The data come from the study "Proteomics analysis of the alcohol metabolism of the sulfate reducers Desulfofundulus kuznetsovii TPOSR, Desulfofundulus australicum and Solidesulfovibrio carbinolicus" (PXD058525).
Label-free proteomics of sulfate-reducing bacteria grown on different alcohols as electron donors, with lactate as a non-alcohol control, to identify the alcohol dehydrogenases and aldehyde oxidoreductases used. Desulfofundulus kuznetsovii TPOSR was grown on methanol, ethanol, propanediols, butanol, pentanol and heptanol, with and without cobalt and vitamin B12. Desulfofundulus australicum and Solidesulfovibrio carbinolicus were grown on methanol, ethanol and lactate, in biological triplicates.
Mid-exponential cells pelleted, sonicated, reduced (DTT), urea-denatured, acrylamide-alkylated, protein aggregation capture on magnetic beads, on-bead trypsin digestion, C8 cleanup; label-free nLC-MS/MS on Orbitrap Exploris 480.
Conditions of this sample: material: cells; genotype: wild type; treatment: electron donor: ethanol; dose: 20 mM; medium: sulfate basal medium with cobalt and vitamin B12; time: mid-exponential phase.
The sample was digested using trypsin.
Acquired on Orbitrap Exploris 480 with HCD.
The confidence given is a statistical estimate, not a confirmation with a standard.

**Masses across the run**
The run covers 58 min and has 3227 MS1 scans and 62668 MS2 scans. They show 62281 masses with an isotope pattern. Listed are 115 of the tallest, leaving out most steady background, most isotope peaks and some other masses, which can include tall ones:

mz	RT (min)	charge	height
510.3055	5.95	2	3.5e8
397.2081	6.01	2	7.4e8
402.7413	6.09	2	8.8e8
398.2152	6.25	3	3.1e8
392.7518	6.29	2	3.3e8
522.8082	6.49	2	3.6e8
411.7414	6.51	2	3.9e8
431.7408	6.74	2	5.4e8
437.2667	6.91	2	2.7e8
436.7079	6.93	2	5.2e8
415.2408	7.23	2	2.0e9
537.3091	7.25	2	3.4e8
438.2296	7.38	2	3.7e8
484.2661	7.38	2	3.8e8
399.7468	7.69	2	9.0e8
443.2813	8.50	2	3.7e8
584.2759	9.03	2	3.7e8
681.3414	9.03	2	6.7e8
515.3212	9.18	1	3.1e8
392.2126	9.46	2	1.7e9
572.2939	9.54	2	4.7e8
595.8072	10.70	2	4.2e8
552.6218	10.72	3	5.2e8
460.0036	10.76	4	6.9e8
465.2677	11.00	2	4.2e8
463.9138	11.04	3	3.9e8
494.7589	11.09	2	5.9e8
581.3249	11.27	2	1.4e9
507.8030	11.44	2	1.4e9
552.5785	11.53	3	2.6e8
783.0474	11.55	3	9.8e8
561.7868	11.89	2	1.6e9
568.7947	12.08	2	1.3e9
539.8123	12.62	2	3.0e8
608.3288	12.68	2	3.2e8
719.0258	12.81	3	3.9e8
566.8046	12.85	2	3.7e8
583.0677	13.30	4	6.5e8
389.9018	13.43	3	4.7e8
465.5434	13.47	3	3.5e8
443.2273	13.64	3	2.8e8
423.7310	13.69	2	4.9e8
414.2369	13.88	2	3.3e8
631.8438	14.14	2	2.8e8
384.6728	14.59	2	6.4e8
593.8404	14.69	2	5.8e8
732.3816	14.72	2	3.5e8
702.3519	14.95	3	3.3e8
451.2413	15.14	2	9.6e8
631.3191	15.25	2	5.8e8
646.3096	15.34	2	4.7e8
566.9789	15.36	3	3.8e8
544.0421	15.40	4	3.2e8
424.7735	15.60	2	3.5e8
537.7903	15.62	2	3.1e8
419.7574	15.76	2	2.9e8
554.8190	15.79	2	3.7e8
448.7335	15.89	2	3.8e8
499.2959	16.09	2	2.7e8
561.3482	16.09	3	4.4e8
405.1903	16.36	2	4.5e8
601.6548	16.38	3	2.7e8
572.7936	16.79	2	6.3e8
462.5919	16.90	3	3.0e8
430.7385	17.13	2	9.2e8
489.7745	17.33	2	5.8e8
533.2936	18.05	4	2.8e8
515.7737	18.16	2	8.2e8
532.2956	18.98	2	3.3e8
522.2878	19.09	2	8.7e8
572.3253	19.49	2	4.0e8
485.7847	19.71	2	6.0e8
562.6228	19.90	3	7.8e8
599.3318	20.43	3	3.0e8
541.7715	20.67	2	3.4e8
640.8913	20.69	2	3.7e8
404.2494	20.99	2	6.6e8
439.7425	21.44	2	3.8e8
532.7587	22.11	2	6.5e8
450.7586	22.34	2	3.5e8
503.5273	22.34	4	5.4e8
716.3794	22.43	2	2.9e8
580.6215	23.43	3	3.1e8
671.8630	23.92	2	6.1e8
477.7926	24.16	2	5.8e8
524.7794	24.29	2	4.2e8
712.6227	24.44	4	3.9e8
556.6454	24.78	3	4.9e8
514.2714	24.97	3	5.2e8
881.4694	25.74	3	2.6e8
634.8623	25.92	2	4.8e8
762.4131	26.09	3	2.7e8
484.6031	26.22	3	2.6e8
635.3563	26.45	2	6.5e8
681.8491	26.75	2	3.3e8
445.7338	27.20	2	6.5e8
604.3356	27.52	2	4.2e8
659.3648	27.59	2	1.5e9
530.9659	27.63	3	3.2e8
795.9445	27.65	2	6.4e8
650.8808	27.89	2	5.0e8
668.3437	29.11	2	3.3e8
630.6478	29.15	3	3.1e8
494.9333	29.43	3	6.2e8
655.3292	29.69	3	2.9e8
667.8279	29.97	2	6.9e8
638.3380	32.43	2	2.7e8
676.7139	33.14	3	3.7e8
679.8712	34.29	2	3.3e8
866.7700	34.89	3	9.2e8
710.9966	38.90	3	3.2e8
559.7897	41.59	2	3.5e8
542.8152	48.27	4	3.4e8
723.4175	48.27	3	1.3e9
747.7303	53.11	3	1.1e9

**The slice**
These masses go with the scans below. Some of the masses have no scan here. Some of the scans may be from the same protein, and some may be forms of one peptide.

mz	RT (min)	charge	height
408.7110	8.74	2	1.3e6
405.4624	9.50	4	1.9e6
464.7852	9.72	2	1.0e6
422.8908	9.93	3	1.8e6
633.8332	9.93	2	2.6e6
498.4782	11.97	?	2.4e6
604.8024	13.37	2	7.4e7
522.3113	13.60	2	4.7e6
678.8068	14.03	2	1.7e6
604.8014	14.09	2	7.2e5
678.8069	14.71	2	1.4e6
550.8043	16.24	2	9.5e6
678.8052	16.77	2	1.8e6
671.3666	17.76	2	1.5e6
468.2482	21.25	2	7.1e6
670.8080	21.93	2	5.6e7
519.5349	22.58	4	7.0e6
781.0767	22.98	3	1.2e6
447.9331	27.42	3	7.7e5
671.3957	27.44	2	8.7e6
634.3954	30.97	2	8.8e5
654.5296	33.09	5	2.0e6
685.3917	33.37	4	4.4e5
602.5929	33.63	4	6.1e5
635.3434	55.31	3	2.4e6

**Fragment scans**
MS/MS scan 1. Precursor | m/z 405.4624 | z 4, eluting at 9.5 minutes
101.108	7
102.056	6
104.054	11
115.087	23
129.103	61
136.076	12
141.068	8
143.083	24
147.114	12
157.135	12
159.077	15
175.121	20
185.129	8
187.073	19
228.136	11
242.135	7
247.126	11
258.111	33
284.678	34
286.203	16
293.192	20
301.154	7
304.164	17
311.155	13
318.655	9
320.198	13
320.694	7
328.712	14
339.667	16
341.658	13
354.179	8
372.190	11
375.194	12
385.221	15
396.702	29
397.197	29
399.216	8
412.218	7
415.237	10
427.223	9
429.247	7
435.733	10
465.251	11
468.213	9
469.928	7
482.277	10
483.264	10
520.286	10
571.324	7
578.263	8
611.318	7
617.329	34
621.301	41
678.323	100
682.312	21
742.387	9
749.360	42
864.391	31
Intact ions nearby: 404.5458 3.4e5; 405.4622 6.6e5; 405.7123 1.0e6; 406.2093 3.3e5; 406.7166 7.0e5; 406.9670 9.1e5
Peaks accounted for:
175.121: y1 +R
304.164: y2 +E
621.301: y5 +AT[-18.0106]Y
311.155: y5++
678.323: y6 +G
339.667: y6++
749.360: y7 +A
864.391: y8 +D
468.213: y9++ +A
301.154: b3 +KGD
429.247: b4 +K
435.733: b9++
412.218: b4-NH3
482.277: b5-H2O
483.264: b5-NH3
242.135: b5-NH3++
427.223: b9-NH3++
101.108: a1
258.111: internal AAD
372.190: internal GDKA
102.056: imm(E)
136.076: imm(Y)
Assignment: KGDKAIAADAGAT[-18.0106]YER
Confidence in the match: 0.85
Alternative assignments: n/a
From: 3-isopropylmalate dehydratase large subunit (leuC, A0A4P6HQ03, Solidesulfovibrio carbinolicus)

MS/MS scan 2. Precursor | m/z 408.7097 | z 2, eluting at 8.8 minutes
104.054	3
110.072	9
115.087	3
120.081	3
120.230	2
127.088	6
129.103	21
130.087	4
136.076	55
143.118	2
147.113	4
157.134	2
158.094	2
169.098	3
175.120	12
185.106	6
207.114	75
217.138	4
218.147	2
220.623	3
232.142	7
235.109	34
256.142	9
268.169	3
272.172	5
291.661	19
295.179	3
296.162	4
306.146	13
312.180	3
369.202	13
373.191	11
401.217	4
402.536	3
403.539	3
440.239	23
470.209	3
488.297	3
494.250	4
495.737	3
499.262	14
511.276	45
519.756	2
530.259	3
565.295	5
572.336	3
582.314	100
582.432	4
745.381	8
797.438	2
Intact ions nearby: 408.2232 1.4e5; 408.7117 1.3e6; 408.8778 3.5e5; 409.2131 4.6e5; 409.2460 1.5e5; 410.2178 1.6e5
Peaks accounted for:
175.120: y1 +R
232.142: y2 +G
369.202: y3 +H
440.239: y4 +A
220.623: y4++
511.276: y5 +A
256.142: y5++
582.314: y6 +A
291.661: y6++
745.381: y7 +Y
373.191: y7++
235.109: b2 +AY
306.146: b3 +A
158.094: y1-NH3
494.250: y5-NH3
207.114: a2
110.072: imm(H)
136.076: imm(Y)
Assignment: AYAAAHGR
Confidence in the match: 0.99
Alternative assignments: n/a
From: 3-isopropylmalate dehydratase large subunit (leuC, A0A4P6HQ03, Solidesulfovibrio carbinolicus)

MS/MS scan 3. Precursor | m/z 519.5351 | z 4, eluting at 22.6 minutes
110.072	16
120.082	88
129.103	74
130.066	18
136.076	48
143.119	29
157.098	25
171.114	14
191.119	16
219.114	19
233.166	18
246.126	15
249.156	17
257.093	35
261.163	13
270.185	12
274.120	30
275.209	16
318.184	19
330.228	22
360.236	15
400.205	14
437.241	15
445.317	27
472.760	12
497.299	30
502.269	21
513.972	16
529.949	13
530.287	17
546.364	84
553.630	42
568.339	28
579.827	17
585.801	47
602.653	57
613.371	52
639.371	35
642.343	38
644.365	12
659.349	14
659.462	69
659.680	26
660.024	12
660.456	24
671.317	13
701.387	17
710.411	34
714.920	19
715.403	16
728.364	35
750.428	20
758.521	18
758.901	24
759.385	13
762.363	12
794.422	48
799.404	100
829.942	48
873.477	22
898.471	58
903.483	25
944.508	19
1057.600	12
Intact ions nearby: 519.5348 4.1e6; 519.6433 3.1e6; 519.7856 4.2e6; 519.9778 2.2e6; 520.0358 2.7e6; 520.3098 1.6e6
Peaks accounted for:
360.236: y3 +GRK
497.299: y4 +H
249.156: y4++
568.339: y5 +A
639.371: y6 +A
710.411: y7 +A
873.477: y8 +Y
437.241: y8++
944.508: y9 +A
472.760: y9++
1057.600: y10 +L
579.827: y11++ +T
701.387: y13++ +DK
758.901: y14++ +D
794.422: y15++ +A
529.949: y15+++
829.942: y16++ +A
553.630: y16+++
903.483: y17++ +F
602.653: y17+++
659.349: y19+++ +GL
157.098: b2 +VG
270.185: b3 +L
129.103: a2
143.119: internal GL-CO
171.114: internal GL
191.119: internal FA-CO
219.114: internal FA
233.166: internal LF-CO
261.163: internal LF
318.184: internal GLF
110.072: imm(H)
120.082: imm(F)
136.076: imm(Y)
530.287: y15+++ M+1
659.680: y19+++ M+1
Assignment: VGLFAADDKTLAYAAAHGRK
Confidence in the match: 0.99
Alternative assignments: n/a
From: 3-isopropylmalate dehydratase large subunit (leuC, A0A4P6HQ03, Solidesulfovibrio carbinolicus)
Another precursor seems to contribute: KPFEPEAVLTAVKK (3+, m/z 519.64): y2 275.209, y4 445.317, b4 502.269, y5 546.364, b6 728.364, y7 758.521, b7 799.404, b8 898.471

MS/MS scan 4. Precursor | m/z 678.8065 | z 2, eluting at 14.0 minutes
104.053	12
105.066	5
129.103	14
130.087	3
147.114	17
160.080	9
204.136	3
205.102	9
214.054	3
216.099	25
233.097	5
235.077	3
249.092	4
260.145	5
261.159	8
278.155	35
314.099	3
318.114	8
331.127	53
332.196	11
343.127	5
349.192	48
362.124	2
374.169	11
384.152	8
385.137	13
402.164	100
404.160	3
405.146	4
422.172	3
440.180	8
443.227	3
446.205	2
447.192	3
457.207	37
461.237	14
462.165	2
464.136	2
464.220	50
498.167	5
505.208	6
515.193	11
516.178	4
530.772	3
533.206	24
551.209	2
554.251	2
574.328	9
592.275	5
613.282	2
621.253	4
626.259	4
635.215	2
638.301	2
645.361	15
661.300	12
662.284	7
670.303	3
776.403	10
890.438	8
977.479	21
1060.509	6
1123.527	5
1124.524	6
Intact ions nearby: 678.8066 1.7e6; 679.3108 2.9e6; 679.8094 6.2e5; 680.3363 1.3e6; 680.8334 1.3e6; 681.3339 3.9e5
Peaks accounted for:
147.114: y1 +K
204.136: y2 +G
261.159: y3 +G
332.196: y4 +A
461.237: y5 +E
574.328: y6 +I
645.361: y7 +A
776.403: y8 +M
890.438: y9 +N
977.479: y10 +S
1124.524: y11 +M[+15.9949]
613.282: y12++ +T
233.097: b2 +MT
129.103: y1-H2O
130.087: y1-NH3
443.227: y5-H2O
554.251: y11-NH3++
362.124: b3-H2O
205.102: a2
404.160: internal SNMA
104.053: imm(M)
Assignment: MTM[+15.9949]SNMAIEAGGK
Confidence in the match: 0.99
Alternative assignments: n/a
From: 3-isopropylmalate dehydratase large subunit (leuC, A0A4P6HQ03, Solidesulfovibrio carbinolicus)

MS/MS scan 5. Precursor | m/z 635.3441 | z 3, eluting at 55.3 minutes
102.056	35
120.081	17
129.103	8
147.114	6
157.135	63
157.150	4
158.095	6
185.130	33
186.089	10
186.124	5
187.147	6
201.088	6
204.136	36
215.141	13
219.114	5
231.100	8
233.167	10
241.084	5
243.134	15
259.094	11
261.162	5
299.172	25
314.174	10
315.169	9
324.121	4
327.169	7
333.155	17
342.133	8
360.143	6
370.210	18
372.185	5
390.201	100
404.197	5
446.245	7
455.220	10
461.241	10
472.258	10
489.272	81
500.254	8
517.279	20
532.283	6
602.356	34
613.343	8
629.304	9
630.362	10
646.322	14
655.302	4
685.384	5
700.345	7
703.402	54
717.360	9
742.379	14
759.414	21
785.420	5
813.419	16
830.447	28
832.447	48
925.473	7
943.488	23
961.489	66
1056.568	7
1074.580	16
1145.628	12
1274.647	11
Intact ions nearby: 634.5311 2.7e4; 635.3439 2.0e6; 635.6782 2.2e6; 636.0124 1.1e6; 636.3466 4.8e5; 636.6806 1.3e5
Peaks accounted for:
147.114: y1 +K
204.136: y2 +G
390.201: y4 +GE
489.272: y5 +V
602.356: y6 +L
703.402: y7 +T
832.447: y8 +E
961.489: y9 +E
1074.580: y10 +I
1145.628: y11 +A
1274.647: y12 +E
185.130: b2 +AL
299.172: b3 +N
370.210: b4 +A
517.279: b5 +F
630.362: b6 +I
759.414: b7 +E
830.447: b8 +A
129.103: y1-H2O
186.124: y2-H2O
315.169: y3-H2O
372.185: y4-H2O
685.384: y7-H2O
943.488: y9-H2O
1056.568: y10-H2O
500.254: b5-NH3
613.343: b6-NH3
742.379: b7-NH3
813.419: b8-NH3
157.135: a2
158.095: internal NA-CO
186.089: internal NA
187.147: internal TL-CO
201.088: internal EA
215.141: internal TL
219.114: internal AF
231.100: internal ET
233.167: internal FI-CO
241.084: internal EE-H2O
243.134: internal IE
259.094: internal EE
261.162: internal FI
314.174: internal IEA
342.133: internal EET-H2O
360.143: internal EET
446.245: internal LNAF
461.241: internal AFIE
102.056: imm(E)
120.081: imm(F)
Assignment: ALNAFIEAIEETLVGEGK
Confidence in the match: 0.99
Alternative assignments: n/a
From: HU family DNA-binding protein (C3Y92_09870, A0A4P6HJW9, Solidesulfovibrio carbinolicus)

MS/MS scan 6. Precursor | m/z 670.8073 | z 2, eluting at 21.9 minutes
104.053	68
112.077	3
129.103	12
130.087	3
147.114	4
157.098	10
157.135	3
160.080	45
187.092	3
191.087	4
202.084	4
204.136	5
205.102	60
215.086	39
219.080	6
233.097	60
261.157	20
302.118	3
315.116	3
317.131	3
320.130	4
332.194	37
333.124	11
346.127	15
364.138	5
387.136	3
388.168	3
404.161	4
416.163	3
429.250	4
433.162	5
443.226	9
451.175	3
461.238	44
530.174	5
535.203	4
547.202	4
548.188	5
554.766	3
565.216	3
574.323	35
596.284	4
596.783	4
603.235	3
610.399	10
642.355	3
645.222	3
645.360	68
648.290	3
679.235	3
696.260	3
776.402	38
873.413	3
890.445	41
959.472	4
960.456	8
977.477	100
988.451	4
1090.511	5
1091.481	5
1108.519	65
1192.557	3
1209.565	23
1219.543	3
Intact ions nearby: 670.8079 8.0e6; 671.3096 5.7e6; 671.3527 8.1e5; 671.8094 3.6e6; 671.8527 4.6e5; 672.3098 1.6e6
Compared with scan 4, the neutral mass is about 16.00 Da lighter. Recurring here: scan 4's y3, y4, y5, y6, y7, y8, y9 and y10. Shifted by that mass: that scan's y11 to 1108.519.
Peaks accounted for:
147.114: y1 +K
204.136: y2 +G
261.157: y3 +G
332.194: y4 +A
461.238: y5 +E
574.323: y6 +I
645.360: y7 +A
776.402: y8 +M
890.445: y9 +N
977.477: y10 +S
1108.519: y11 +M
554.766: y11++
1209.565: y12 +T
233.097: b2 +MT
364.138: b3 +M
451.175: b4 +S
565.216: b5 +N
696.260: b6 +M
129.103: y1-H2O
130.087: y1-NH3
443.226: y5-H2O
873.413: y9-NH3
959.472: y10-H2O
960.456: y10-NH3
1090.511: y11-H2O
596.284: y12-H2O++
215.086: b2-H2O
346.127: b3-H2O
433.162: b4-H2O
547.202: b5-H2O
548.188: b5-NH3
679.235: b6-NH3
205.102: a2
191.087: internal MS-CO
202.084: internal SN
219.080: internal MS
302.118: internal TMS-H2O
315.116: internal MSN-H2O
317.131: internal NMA
320.130: internal TMS
333.124: internal MSN
404.161: internal SNMA
104.053: imm(M)
596.783: y12-H2O++ M+1
Assignment: MTMSNMAIEAGGK
Confidence in the match: 0.99
Alternative assignments: n/a
From: 3-isopropylmalate dehydratase large subunit (leuC, A0A4P6HQ03, Solidesulfovibrio carbinolicus)

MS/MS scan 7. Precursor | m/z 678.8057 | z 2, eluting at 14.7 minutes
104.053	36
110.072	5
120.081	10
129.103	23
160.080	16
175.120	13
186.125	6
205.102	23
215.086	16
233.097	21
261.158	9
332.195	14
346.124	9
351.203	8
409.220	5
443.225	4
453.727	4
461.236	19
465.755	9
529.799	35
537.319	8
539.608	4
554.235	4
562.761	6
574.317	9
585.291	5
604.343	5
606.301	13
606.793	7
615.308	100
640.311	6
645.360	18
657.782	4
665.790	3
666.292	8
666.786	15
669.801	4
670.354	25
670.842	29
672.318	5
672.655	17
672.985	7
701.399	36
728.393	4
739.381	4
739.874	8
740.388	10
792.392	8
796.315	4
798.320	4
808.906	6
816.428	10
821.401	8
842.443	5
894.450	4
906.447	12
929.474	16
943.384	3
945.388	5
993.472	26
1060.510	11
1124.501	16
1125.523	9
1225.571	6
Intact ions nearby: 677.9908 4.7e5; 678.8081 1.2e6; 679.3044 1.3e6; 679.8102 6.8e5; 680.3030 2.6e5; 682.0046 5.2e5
Same precursor as scan 4. A modification may sit on another residue here, which would move the fragments between the two sites. Shared peaks include that scan's b2, y3, y4, y5, y6, y7 and y11.
Peaks accounted for:
261.158: y3 +GGK
332.195: y4 +A
461.236: y5 +E
574.317: y6 +I
645.360: y7 +A
792.392: y8 +M[+15.9949]
906.447: y9 +N
453.727: y9++
993.472: y10 +S
1124.501: y11 +M
562.761: y11++
1225.571: y12 +T
233.097: b2 +MT
129.103: y1-H2O
186.125: y2-H2O
443.225: y5-H2O
728.393: y8-CH4SO
842.443: y9-CH4SO
929.474: y10-CH4SO
1060.510: y11-CH4SO
554.235: y11-NH3++
215.086: b2-H2O
346.124: b3-H2O
205.102: a2
669.801: precursor-H2O++
104.053: imm(M)
Assignment: MTMSNM[+15.9949]AIEAGGK
Confidence in the match: 0.99
Alternative assignments: n/a
From: 3-isopropylmalate dehydratase large subunit (leuC, A0A4P6HQ03, Solidesulfovibrio carbinolicus)

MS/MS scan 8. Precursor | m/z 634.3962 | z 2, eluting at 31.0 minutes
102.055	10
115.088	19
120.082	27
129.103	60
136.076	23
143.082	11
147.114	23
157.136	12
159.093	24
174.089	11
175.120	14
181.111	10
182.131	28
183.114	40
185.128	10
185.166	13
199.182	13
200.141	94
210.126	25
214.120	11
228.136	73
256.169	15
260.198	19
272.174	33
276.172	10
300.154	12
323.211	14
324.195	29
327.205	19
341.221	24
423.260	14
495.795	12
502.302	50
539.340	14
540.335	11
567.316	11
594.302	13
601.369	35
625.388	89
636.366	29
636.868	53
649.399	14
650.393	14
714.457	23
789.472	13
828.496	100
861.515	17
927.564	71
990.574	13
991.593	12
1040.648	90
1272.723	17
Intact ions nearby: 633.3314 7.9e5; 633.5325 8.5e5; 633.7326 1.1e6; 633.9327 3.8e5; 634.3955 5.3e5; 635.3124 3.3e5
Peaks accounted for:
147.114: y1 +K
260.198: y2 +I
502.302: y5 +GNA
601.369: y6 +V
714.457: y7 +L
828.496: y8 +N
927.564: y9 +V
1040.648: y10 +L
228.136: b2 +QV
341.221: b3 +L
129.103: y1-H2O
210.126: b2-H2O
323.211: b3-H2O
324.195: b3-NH3
423.260: b4-NH3
649.399: b6-H2O
650.393: b6-NH3
990.574: b10-H2O
200.141: a2
625.388: precursor-H2O++
157.136: internal AI-CO
185.128: internal AI
214.120: internal VN
327.205: internal LVN
Assignment: QVLVNLVGNAIK
Confidence in the match: 0.99
Alternative assignments: n/a
From: Sensory/regulatory protein RpfC (C3Y92_03795, A0A4P6HH26, Solidesulfovibrio carbinolicus)

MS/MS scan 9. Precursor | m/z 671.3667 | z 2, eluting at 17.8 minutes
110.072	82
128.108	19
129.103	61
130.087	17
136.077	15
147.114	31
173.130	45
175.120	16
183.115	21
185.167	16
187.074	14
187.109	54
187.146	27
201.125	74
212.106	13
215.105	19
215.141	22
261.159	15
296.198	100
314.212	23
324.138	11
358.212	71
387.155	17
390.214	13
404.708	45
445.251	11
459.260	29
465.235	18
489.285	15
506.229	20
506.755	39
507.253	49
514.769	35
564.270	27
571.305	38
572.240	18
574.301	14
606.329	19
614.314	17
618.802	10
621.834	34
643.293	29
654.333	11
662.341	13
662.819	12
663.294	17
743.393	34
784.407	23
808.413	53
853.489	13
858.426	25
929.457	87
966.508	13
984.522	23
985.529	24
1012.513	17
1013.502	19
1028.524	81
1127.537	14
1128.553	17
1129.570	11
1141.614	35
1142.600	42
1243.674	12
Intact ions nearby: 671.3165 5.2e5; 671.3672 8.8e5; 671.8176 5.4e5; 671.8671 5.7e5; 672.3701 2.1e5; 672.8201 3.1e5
Peaks accounted for:
147.114: y1 +K
261.159: y2 +N
358.212: y3 +P
459.260: y4 +T
606.329: y5 +F
743.393: y6 +H
858.426: y7 +D
929.457: y8 +A
465.235: y8++
1028.524: y9 +V
514.769: y9++
1141.614: y10 +I
571.305: y10++
621.834: y11++ +T
201.125: b2 +VT
314.212: b3 +I
984.522: b9
129.103: y1-H2O
130.087: y1-NH3
183.115: b2-H2O
296.198: b3-H2O
966.508: b9-H2O
173.130: a2
187.074: internal AD
187.146: internal TI-CO
212.106: internal PN
215.141: internal TI
110.072: imm(H)
985.529: b9 M+1
Assignment: VTIVADHFTPNK
Confidence in the match: 0.99
Alternative assignments: n/a
From: 3-isopropylmalate dehydratase large subunit (leuC, A0A4P6HQ03, Solidesulfovibrio carbinolicus)
Another precursor seems to contribute: DVDGFHPENVGR (2+, m/z 671.32): y1 175.120, b2 215.105, b4 387.155, y5 574.301, y7 808.413, y9 1012.513, y10 1127.537

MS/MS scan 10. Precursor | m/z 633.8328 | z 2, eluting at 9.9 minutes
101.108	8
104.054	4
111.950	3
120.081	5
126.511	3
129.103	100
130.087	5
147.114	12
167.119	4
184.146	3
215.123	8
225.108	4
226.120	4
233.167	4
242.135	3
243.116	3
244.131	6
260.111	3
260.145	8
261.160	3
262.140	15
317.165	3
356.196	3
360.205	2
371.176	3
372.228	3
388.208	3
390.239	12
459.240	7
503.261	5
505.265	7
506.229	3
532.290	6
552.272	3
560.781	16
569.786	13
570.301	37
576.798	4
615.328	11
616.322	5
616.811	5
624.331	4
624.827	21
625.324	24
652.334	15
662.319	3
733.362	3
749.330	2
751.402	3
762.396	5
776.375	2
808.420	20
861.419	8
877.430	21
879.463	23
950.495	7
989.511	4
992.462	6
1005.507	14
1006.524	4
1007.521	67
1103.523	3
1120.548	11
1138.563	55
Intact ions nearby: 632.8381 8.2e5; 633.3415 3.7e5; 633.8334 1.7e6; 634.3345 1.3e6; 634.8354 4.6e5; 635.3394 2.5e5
Peaks accounted for:
147.114: y1 +K
262.140: y2 +D
390.239: y3 +K
505.265: y4 +D
652.334: y5 +F
751.402: y6 +V
808.420: y7 +G
879.463: y8 +A
950.495: y9 +A
1007.521: y10 +G
1138.563: y11 +M
569.786: y11++
260.145: b2 +KM
317.165: b3 +G
388.208: b4 +A
459.240: b5 +A
615.328: b7 +GV
762.396: b8 +F
877.430: b9 +D
1005.507: b10 +K
503.261: b10++
1120.548: b11 +D
560.781: b11++
129.103: y1-H2O
130.087: y1-NH3
244.131: y2-H2O
372.228: y3-H2O
989.511: y10-H2O
242.135: b2-H2O
243.116: b2-NH3
371.176: b4-NH3
1103.523: b11-NH3
552.272: b11-NH3++
101.108: a1
624.827: precursor-H2O++
625.324: precursor-NH3++
506.229: internal FDKD
104.054: imm(M)
120.081: imm(F)
Assignment: KMGAAGVFDKDK
Confidence in the match: 0.99
Alternative assignments: n/a
From: 3-isopropylmalate dehydratase large subunit (leuC, A0A4P6HQ03, Solidesulfovibrio carbinolicus)

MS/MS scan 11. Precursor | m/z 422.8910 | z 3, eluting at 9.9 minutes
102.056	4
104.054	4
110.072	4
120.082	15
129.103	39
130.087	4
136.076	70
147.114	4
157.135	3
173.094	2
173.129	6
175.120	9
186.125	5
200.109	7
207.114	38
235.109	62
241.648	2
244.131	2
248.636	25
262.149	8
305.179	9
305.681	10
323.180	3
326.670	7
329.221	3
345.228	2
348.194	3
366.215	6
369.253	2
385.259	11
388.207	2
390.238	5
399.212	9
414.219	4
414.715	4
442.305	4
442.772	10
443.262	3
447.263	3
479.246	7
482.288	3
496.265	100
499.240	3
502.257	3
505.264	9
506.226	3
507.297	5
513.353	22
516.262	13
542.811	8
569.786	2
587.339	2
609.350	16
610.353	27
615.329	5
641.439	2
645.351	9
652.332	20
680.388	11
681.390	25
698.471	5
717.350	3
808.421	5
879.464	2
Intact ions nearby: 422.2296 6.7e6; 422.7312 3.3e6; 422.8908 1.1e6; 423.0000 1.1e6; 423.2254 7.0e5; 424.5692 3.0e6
Same neutral mass as scan 10, at another charge and at about the same time. Recurring here: scan 10's b7, y1, y3, y4, y5, y7, y8 and y11++.
Peaks accounted for:
147.114: y1 +K
390.238: y3 +KD
505.264: y4 +D
652.332: y5 +F
326.670: y5++
808.421: y7 +GV
879.464: y8 +A
569.786: y11++ +MGA
388.207: b4
516.262: b6 +AG
615.329: b7 +V
129.103: y1-H2O
130.087: y1-NH3
244.131: y2-H2O
499.240: b6-NH3
587.339: a7
104.054: imm(M)
120.082: imm(F)
Assignment: KMGAAGVFDKDK
Confidence in the match: 0.90
Alternative assignments: n/a
From: 3-isopropylmalate dehydratase large subunit (leuC, A0A4P6HQ03, Solidesulfovibrio carbinolicus)
Another precursor seems to contribute: YALPHSR (2+, m/z 422.23): y1 175.120, b2 235.109, b3 348.194, y3 399.212, y4 496.265, y5 609.350, y6 680.388

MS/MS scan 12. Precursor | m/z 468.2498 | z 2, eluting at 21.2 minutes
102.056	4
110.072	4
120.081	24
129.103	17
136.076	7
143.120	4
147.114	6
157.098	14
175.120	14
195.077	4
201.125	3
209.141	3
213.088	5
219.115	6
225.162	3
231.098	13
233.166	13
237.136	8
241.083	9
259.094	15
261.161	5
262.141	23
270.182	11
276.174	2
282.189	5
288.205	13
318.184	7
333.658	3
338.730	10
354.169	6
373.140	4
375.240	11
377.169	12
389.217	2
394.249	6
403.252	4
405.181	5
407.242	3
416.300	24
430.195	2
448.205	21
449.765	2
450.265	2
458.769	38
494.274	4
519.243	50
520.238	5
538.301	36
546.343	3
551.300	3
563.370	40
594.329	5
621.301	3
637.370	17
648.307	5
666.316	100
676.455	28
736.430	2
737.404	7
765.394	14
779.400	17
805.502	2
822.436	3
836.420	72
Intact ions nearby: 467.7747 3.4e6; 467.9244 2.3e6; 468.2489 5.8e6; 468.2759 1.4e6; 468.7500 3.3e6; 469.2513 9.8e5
Peaks accounted for:
147.114: y1 +K
262.141: y2 +D
377.169: y3 +D
448.205: y4 +A
519.243: y5 +A
666.316: y6 +F
333.658: y6++
779.400: y7 +L
836.420: y8 +G
157.098: b2 +VG
270.182: b3 +L
430.195: y4-H2O
648.307: y6-H2O
129.103: a2
219.115: internal FA
233.166: internal LF-CO
261.161: internal LF
318.184: internal GLF
373.140: internal AADD
389.217: internal GLFA
405.181: internal FAAD
120.081: imm(F)
Assignment: VGLFAADDK
Confidence in the match: 0.99
Alternative assignments: n/a
From: 3-isopropylmalate dehydratase large subunit (leuC, A0A4P6HQ03, Solidesulfovibrio carbinolicus)
Another precursor seems to contribute: HVGLSGDVVYTVR (3+, m/z 467.92): y1 175.120, b2 237.136, y3 375.240, b4 407.242, b5 494.274, y4 538.301, b6 551.300, y5 637.370, b8 765.394

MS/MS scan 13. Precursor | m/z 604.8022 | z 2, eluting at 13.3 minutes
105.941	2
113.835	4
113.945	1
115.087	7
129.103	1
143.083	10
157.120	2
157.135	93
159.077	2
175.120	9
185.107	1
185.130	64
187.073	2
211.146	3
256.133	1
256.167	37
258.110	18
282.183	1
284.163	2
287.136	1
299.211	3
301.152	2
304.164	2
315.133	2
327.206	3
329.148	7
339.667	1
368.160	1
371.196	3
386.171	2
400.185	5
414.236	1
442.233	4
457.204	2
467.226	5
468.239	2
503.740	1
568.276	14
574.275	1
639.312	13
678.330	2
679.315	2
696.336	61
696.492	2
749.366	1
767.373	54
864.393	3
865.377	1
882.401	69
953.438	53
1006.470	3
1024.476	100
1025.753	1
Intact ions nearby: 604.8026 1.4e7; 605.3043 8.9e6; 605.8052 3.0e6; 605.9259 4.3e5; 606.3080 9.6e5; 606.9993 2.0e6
Peaks accounted for:
175.120: y1 +R
304.164: y2 +E
467.226: y3 +Y
568.276: y4 +T
639.312: y5 +A
696.336: y6 +G
767.373: y7 +A
882.401: y8 +D
953.438: y9 +A
1024.476: y10 +A
185.130: b2 +AI
256.167: b3 +A
327.206: b4 +A
442.233: b5 +D
287.136: y2-NH3
678.330: y6-H2O
679.315: y6-NH3
339.667: y6-H2O++
749.366: y7-H2O
864.393: y8-H2O
865.377: y8-NH3
1006.470: y10-H2O
503.740: y10-H2O++
157.135: a2
299.211: a4
414.236: a5
115.087: internal AA-CO
143.083: internal AA
159.077: internal AD-CO
187.073: internal AD
258.110: internal AAD
301.152: internal AGAT
315.133: internal ADAG
329.148: internal AADA
371.196: internal IAAD
Assignment: AIAADAGATYER
Confidence in the match: 0.99
Alternative assignments: n/a
From: 3-isopropylmalate dehydratase large subunit (leuC, A0A4P6HQ03, Solidesulfovibrio carbinolicus)

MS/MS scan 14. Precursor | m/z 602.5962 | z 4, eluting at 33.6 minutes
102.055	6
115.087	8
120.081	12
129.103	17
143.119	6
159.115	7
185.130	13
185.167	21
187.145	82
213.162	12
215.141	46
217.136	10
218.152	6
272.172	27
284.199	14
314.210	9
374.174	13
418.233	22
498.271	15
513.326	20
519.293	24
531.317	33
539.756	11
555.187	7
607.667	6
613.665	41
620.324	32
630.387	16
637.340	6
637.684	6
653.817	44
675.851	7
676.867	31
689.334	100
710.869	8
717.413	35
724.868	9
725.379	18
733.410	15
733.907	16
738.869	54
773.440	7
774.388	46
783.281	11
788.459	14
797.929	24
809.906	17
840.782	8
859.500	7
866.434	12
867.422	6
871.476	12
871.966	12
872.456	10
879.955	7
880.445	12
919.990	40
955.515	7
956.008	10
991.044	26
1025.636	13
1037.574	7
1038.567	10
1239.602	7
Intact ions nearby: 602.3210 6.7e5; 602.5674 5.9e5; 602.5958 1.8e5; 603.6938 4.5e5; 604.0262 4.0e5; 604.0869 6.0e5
Peaks accounted for:
272.172: y2 +PR
498.271: y4 +PE
1037.574: y9
519.293: y9++
620.324: y11++ +SD
676.867: y12++ +L
733.410: y13++ +I
797.929: y14++ +E
871.476: y15++ +F
919.990: y16++ +P
613.665: y16+++
955.515: y17++ +A
637.340: y17+++
991.044: y18++ +A
215.141: b2 +TL
314.210: b3 +V
1038.567: y19-H2O++
187.145: a2
284.199: internal VIA
374.174: internal PFE
102.055: imm(E)
120.081: imm(F)
733.907: y13++ M+1
Assignment: TLVIAAPFEILSDGPEKKPEPR
Confidence in the match: 0.90
Alternative assignments: n/a
From: Uncharacterized protein (C3Y92_12075, A0A4P6HL64, Solidesulfovibrio carbinolicus)
Another precursor seems to contribute: TAVRWDHPDLDAVAAASVLAEAK (4+, m/z 602.32): y2 218.152, y4 418.233, y5 531.317, y6 630.387, y8 788.459, y9 859.500, b7 866.434

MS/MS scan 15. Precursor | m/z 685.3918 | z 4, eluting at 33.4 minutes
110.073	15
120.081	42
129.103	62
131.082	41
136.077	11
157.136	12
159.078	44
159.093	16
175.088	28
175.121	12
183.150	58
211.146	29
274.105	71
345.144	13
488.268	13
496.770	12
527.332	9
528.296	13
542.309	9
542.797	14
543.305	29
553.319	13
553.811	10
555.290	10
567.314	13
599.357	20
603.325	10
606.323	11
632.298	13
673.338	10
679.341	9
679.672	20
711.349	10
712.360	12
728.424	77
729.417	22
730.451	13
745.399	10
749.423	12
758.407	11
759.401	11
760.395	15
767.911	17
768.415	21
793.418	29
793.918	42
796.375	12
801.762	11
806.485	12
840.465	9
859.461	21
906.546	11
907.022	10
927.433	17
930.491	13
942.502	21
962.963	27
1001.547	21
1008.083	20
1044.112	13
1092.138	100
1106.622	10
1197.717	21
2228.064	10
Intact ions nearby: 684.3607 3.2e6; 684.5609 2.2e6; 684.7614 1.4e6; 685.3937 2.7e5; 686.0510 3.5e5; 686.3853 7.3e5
Peaks accounted for:
730.451: y7
1197.717: y12
599.357: y12++
1008.083: y20++
1092.138: y22++ +PA
728.424: y22+++
159.078: b2 +SA
274.105: b3 +D
345.144: b4 +A
555.290: b6 +PI
129.103: y1-H2O
131.082: a2
120.081: imm(F)
Assignment: SADAPIPAGFTVLGDKPVTAVLDKGGIK at M+1
Confidence in the match: 0.90
Alternative assignments: n/a
From: Uncharacterized protein (C3Y92_12075, A0A4P6HL64, Solidesulfovibrio carbinolicus)

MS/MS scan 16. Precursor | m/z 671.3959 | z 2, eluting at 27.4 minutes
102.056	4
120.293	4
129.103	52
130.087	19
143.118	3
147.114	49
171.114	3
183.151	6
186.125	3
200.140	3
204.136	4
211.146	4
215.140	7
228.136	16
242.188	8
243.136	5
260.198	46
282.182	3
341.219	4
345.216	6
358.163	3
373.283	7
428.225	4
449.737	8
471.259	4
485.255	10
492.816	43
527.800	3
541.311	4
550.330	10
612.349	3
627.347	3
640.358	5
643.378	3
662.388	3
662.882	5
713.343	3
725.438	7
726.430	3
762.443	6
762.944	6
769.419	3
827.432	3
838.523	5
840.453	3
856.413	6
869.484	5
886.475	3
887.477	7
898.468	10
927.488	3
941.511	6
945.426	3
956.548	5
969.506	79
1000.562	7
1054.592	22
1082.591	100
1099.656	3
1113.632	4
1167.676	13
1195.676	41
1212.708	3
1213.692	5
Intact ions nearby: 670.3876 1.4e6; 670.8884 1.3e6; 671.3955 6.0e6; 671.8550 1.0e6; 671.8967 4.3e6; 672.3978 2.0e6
Peaks accounted for:
147.114: y1 +K
260.198: y2 +L
373.283: y3 +I
492.816: y9++
1099.656: y10 +D
550.330: y10++
243.136: b2 +IE
358.163: b3 +D
627.347: b5 +LR
827.432: b7 +EA
898.468: b8 +A
449.737: b8++
969.506: b9 +A
485.255: b9++
1082.591: b10 +I
1195.676: b11 +L
129.103: y1-H2O
130.087: y1-NH3
242.188: y2-H2O
215.140: a2
941.511: a9
1054.592: a10
1167.676: a11
662.388: precursor-H2O++
662.882: precursor-NH3++
428.225: internal REAA
102.056: imm(E)
Assignment: IEDLREAAAILK
Confidence in the match: 0.99
Alternative assignments: n/a
From: 3-isopropylmalate dehydratase large subunit (leuC, A0A4P6HQ03, Solidesulfovibrio carbinolicus)

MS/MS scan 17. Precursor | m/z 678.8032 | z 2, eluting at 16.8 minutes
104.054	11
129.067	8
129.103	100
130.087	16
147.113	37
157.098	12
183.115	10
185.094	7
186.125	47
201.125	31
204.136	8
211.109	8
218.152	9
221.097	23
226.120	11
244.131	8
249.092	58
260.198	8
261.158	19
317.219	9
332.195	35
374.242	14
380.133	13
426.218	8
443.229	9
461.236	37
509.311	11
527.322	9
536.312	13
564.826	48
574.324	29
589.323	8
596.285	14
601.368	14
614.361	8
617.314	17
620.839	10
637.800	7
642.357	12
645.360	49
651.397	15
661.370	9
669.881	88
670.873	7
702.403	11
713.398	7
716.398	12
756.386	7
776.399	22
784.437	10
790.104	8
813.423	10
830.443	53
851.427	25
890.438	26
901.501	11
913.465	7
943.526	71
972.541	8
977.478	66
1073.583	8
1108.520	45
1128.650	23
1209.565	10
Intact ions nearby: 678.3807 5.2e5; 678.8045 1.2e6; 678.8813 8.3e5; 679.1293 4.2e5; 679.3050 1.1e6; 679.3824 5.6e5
Same precursor as scan 7, but 2 min later. A modification may sit on another residue here, which would move the fragments between the two sites. Shared peaks include that scan's y3, y4, y5, y6 and y7.
Peaks accounted for:
147.113: y1 +K
204.136: y2 +G
261.158: y3 +G
332.195: y4 +A
461.236: y5 +E
574.324: y6 +I
645.360: y7 +A
776.399: y8 +M
890.438: y9 +N
977.478: y10 +S
1108.520: y11 +M
1209.565: y12 +T
249.092: b2 +M[+15.9949]T
380.133: b3 +M
129.103: y1-H2O
130.087: y1-NH3
186.125: y2-H2O
244.131: y3-NH3
443.229: y5-H2O
596.285: y12-H2O++
185.094: b2-CH4SO
221.097: a2
104.054: imm(M)
Assignment: M[+15.9949]TMSNMAIEAGGK
Confidence in the match: 0.99
Alternative assignments: n/a
From: 3-isopropylmalate dehydratase large subunit (leuC, A0A4P6HQ03, Solidesulfovibrio carbinolicus)
Another precursor seems to contribute: EVGKLNDNLGGIK (2+, m/z 678.88): y2 260.198, y3 317.219, y4 374.242, b5 527.322, y6 601.368, y7 716.398, y8 830.443, y9 943.526, y11 1128.650

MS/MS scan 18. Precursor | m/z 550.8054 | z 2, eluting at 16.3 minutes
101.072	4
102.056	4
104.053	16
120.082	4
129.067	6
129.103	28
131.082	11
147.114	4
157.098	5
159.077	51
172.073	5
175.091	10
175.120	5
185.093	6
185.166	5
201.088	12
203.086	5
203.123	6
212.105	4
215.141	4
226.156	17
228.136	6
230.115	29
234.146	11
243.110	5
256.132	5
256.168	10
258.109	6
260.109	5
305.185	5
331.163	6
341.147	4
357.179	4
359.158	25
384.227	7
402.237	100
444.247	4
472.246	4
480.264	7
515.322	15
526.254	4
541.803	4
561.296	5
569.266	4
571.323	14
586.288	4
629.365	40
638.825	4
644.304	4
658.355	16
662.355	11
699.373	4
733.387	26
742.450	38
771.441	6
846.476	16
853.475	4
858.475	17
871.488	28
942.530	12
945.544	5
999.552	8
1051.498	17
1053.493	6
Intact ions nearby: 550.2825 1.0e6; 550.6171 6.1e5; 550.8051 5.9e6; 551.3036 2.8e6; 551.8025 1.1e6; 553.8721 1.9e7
Peaks accounted for:
147.114: y1 +K
234.146: y2 +S
305.185: y3 +A
402.237: y4 +P
515.322: y5 +I
629.365: y6 +N
742.450: y7 +I
871.488: y8 +E
942.530: y9 +A
999.552: y10 +G
159.077: b2 +TG
230.115: b3 +A
359.158: b4 +E
472.246: b5 +I
586.288: b6 +N
699.373: b7 +I
129.103: y1-H2O
384.227: y4-H2O
212.105: b3-H2O
341.147: b4-H2O
131.082: a2
331.163: a4
444.247: a5
541.803: precursor-H2O++
101.072: internal GA-CO
129.067: internal GA
201.088: internal AE
228.136: internal IN
256.132: internal PAS
258.109: internal GAE
357.179: internal EIN
102.056: imm(E)
Assignment: TGAEINIPASK
Confidence in the match: 0.99
Alternative assignments: n/a
From: HU family DNA-binding protein (C3Y92_09870, A0A4P6HJW9, Solidesulfovibrio carbinolicus)
Another precursor seems to contribute: GVVIATGETVR (2+, m/z 551.32): b2 157.098, y1 175.120, b3 256.168, y6 662.355, y7 733.387, y8 846.476, y9 945.544

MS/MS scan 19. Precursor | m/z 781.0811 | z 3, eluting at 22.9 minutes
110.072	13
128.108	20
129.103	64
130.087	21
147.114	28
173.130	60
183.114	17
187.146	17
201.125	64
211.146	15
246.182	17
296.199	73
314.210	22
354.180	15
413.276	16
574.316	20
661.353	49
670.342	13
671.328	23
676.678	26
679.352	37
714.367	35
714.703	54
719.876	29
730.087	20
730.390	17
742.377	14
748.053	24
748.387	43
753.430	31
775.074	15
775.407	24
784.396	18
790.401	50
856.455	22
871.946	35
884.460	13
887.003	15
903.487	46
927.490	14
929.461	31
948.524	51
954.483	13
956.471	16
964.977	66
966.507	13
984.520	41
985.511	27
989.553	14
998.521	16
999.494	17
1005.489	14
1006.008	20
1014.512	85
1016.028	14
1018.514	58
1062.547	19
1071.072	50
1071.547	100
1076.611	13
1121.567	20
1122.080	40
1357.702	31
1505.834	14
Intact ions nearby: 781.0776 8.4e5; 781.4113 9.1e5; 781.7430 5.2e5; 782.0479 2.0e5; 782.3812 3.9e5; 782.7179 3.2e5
Relative to scan 9, the neutral mass is about 999.50 Da heavier. The peaks in common include that scan's b2, b3, b9 and y1. Shifted by that mass, divided by the ion's charge: that scan's y3 to 1357.702 (y12 here), y8++ to 964.977 (y17++ here), y9++ to 1014.512 (y18++ here), y11++ to 1121.567 (y20++ here).
Peaks accounted for:
147.114: y1 +K
246.182: y2 +V
574.316: y5 +AEQ
661.353: y6 +S
790.401: y7 +E
903.487: y8 +I
1018.514: y9 +D
1357.702: y12 +PNK
679.352: y12++
871.946: y15++ +HFT
929.461: y16++ +D
964.977: y17++ +A
1014.512: y18++ +V
676.678: y18+++
714.367: y19+++ +I
1121.567: y20++ +T
748.053: y20+++
201.125: b2 +VT
314.210: b3 +I
413.276: b4 +V
984.520: b9
719.876: b13++
884.460: b16++ +IES
129.103: y1-H2O
130.087: y1-NH3
670.342: y12-H2O++
956.471: y17-NH3++
1006.008: y18-NH3++
1062.547: y19-NH3++
183.114: b2-H2O
296.199: b3-H2O
966.507: b9-H2O
173.130: a2
775.074: precursor-H2O+++
775.407: precursor-NH3+++
110.072: imm(H)
714.703: y19+++ M+1
748.387: y20+++ M+1
Assignment: VTIVADHFTPNKDIESAEQVK
Confidence in the match: 0.99
Alternative assignments: n/a
From: 3-isopropylmalate dehydratase large subunit (leuC, A0A4P6HQ03, Solidesulfovibrio carbinolicus)

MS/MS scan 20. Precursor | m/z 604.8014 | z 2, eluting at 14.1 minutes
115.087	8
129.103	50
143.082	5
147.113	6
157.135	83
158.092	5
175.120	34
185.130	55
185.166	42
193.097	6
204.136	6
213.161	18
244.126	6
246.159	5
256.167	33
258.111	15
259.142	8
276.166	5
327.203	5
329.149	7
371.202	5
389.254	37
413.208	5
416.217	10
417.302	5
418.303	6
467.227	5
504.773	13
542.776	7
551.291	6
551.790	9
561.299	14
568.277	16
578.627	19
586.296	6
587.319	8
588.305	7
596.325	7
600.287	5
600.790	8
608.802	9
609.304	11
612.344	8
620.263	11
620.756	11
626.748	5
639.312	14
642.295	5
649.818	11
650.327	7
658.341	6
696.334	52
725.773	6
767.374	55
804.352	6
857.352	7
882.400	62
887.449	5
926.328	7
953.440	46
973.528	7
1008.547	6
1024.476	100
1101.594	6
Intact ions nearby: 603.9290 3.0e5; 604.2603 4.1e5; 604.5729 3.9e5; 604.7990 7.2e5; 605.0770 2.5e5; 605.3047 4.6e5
Same precursor as scan 13. Recurring here: that scan's y3, y4, y5, y6, y7, y8, y9 and y10.
Peaks accounted for:
175.120: y1 +R
467.227: y3 +YE
568.277: y4 +T
639.312: y5 +A
696.334: y6 +G
767.374: y7 +A
882.400: y8 +D
953.440: y9 +A
1024.476: y10 +A
185.130: b2 +AI
256.167: b3 +A
327.203: b4 +A
158.092: y1-NH3
157.135: a2
115.087: internal AA-CO
143.082: internal AA
258.111: internal AAD
329.149: internal AADA
Assignment: AIAADAGATYER
Confidence in the match: 0.99
Alternative assignments: n/a
From: 3-isopropylmalate dehydratase large subunit (leuC, A0A4P6HQ03, Solidesulfovibrio carbinolicus)

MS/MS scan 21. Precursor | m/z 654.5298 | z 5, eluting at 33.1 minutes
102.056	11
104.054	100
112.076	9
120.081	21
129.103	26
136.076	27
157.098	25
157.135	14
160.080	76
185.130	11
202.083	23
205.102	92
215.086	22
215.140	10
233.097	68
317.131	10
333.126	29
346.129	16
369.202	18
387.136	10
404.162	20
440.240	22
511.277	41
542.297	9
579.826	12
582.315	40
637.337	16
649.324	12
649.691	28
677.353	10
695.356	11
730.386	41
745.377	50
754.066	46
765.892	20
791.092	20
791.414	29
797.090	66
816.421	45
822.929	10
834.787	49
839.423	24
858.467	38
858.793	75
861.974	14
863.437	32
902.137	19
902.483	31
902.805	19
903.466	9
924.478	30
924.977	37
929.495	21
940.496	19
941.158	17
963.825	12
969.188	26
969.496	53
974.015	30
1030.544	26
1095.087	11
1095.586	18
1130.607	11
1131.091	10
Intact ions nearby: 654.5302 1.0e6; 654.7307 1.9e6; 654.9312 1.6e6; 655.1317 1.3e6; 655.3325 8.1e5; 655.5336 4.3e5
Relative to scan 2, this peptide measures about 2452.21 Da heavier. Shared peaks include that scan's y3, y4, y5, y6 and y7.
Peaks accounted for:
369.202: y3 +HGR
440.240: y4 +A
511.277: y5 +A
582.315: y6 +A
745.377: y7 +Y
816.421: y8 +A
929.495: y9 +L
1030.544: y10 +T
579.826: y11++ +K
637.337: y12++ +D
765.892: y15++ +AAD
839.423: y16++ +F
924.478: y18++ +GL
974.015: y19++ +V
649.691: y19+++
1095.087: y22++ +GGK
730.386: y22+++
1130.607: y23++ +A
754.066: y23+++
797.090: y24+++ +E
834.787: y25+++ +I
858.467: y26+++ +A
902.137: y27+++ +M
233.097: b2 +MT
215.086: b2-H2O
346.129: b3-H2O
205.102: a2
129.103: internal VG-CO
157.098: internal VG
157.135: internal AI-CO
185.130: internal AI
202.083: internal SN
215.140: internal TL
317.131: internal NMA
333.126: internal MSN
404.162: internal SNMA
102.056: imm(E)
104.054: imm(M)
120.081: imm(F)
136.076: imm(Y)
924.977: y18++ M+1
1095.586: y22++ M+1
Assignment: MTMSNMAIEAGGKVGLFAADDKTLAYAAAHGR
Confidence in the match: 0.99
Alternative assignments: n/a
From: 3-isopropylmalate dehydratase large subunit (leuC, A0A4P6HQ03, Solidesulfovibrio carbinolicus)

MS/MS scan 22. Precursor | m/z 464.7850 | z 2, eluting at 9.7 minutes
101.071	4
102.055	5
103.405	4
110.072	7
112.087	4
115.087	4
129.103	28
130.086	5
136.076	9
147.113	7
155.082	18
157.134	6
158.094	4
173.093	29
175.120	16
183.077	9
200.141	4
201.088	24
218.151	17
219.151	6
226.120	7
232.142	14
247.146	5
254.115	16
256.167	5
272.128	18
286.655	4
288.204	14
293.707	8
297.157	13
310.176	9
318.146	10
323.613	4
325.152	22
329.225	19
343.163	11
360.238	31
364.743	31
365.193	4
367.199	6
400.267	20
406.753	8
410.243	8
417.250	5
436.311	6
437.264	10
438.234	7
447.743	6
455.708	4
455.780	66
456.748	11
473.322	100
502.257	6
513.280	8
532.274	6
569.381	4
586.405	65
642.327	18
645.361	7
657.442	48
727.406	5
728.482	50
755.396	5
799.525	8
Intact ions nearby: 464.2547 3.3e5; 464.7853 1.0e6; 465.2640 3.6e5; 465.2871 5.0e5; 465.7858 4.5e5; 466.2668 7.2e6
Peaks accounted for:
175.120: y1 +R
232.142: y2 +G
360.238: y3 +K
473.322: y4 +L
586.405: y5 +I
293.707: y5++
657.442: y6 +A
329.225: y6++
728.482: y7 +A
364.743: y7++
799.525: y8 +A
400.267: y8++
201.088: b2 +EA
272.128: b3 +A
343.163: b4 +A
158.094: y1-NH3
569.381: y5-NH3
183.077: b2-H2O
254.115: b3-H2O
325.152: b4-H2O
438.234: b5-H2O
102.055: a1
173.093: a2
455.780: precursor-H2O++
256.167: internal AAI
112.087: imm(R-NH3)
Assignment: EAAAILKGR
Confidence in the match: 0.99
Alternative assignments: n/a
From: 3-isopropylmalate dehydratase large subunit (leuC, A0A4P6HQ03, Solidesulfovibrio carbinolicus)

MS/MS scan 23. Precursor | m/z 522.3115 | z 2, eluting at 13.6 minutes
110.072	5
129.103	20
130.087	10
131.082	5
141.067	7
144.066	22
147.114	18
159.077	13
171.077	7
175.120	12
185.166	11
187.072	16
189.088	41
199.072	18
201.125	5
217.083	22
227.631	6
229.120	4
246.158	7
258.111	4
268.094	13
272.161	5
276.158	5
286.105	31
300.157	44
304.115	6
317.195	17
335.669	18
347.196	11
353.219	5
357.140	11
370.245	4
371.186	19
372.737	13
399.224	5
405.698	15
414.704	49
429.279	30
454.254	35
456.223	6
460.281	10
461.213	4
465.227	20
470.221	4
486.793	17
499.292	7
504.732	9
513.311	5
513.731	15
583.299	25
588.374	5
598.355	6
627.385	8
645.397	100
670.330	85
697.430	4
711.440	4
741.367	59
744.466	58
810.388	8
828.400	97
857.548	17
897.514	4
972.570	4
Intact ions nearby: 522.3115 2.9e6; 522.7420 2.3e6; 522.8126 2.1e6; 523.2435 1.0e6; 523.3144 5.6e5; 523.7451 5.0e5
Peaks accounted for:
147.114: y1 +K
276.158: y2 +E
347.196: y3 +A
460.281: y4 +I
588.374: y5 +K
645.397: y6 +G
744.466: y7 +V
372.737: y7++
857.548: y8 +L
429.279: y8++
972.570: y9 +D
486.793: y9++
187.072: b2 +AD
300.157: b3 +L
399.224: b4 +V
697.430: b7 +GKI
897.514: b9 +AE
129.103: y1-H2O
130.087: y1-NH3
627.385: y6-H2O
159.077: a2
272.161: a3
513.311: precursor-H2O++
370.245: internal GKIA
Assignment: ADLVGKIAEK
Confidence in the match: 0.99
Alternative assignments: n/a
From: HU family DNA-binding protein (C3Y92_09870, A0A4P6HJW9, Solidesulfovibrio carbinolicus)

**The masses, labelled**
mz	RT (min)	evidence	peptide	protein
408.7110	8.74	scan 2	AYAAAHGR	leuC
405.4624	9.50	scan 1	KGDKAIAADAGAT[-18.0106]YER	leuC
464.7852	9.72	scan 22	EAAAILKGR	leuC
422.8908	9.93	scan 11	KMGAAGVFDKDK	leuC
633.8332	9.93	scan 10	KMGAAGVFDKDK	leuC
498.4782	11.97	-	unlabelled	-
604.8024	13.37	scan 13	AIAADAGATYER	leuC
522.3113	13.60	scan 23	ADLVGKIAEK	HU family DNA-binding protein (A0A4P6HJW9)
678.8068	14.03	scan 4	MTM[+15.9949]SNMAIEAGGK	leuC
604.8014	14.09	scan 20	AIAADAGATYER	leuC
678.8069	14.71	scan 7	MTMSNM[+15.9949]AIEAGGK	leuC
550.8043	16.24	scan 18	TGAEINIPASK	HU family DNA-binding protein (A0A4P6HJW9)
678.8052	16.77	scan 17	M[+15.9949]TMSNMAIEAGGK	leuC
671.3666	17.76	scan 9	VTIVADHFTPNK	leuC
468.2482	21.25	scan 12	VGLFAADDK	leuC
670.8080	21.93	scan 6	MTMSNMAIEAGGK	leuC
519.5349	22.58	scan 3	VGLFAADDKTLAYAAAHGRK	leuC
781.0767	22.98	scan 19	VTIVADHFTPNKDIESAEQVK	leuC
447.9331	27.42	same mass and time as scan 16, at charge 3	IEDLREAAAILK	leuC
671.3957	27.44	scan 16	IEDLREAAAILK	leuC
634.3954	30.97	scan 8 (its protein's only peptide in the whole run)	QVLVNLVGNAIK	Sensory/regulatory protein RpfC (A0A4P6HH26) (rests on one peptide)
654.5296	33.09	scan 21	MTMSNMAIEAGGKVGLFAADDKTLAYAAAHGR	leuC
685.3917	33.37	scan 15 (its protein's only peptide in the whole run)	SADAPIPAGFTVLGDKPVTAVLDKGGIK at M+1	Uncharacterized protein (A0A4P6HL64) (rests on one peptide)
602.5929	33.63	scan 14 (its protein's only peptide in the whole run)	TLVIAAPFEILSDGPEKKPEPR	Uncharacterized protein (A0A4P6HL64) (rests on one peptide)
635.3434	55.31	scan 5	ALNAFIEAIEETLVGEGK	HU family DNA-binding protein (A0A4P6HJW9)

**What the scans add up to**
- Scans 1, 2, 3, 4, 6, 7, 9, 10, 11, 12, 13, 16, 17, 19, 20, 21 and 22: 12 peptides of 3-isopropylmalate dehydratase large subunit (leuC, A0A4P6HQ03, Solidesulfovibrio carbinolicus). These scans cover residues 48-80, 212-259 and 305-318 of its 419 residues.
- Scans 5, 18 and 23: 3 peptides of HU family DNA-binding protein (C3Y92_09870, A0A4P6HJW9, Solidesulfovibrio carbinolicus). These scans cover residues 4-13, 24-41 and 65-75 of its 90 residues.
- Scans 14 and 15: 2 peptides of Uncharacterized protein (C3Y92_12075, A0A4P6HL64, Solidesulfovibrio carbinolicus). These scans cover residues 21-42 and 71-98 of its 236 residues.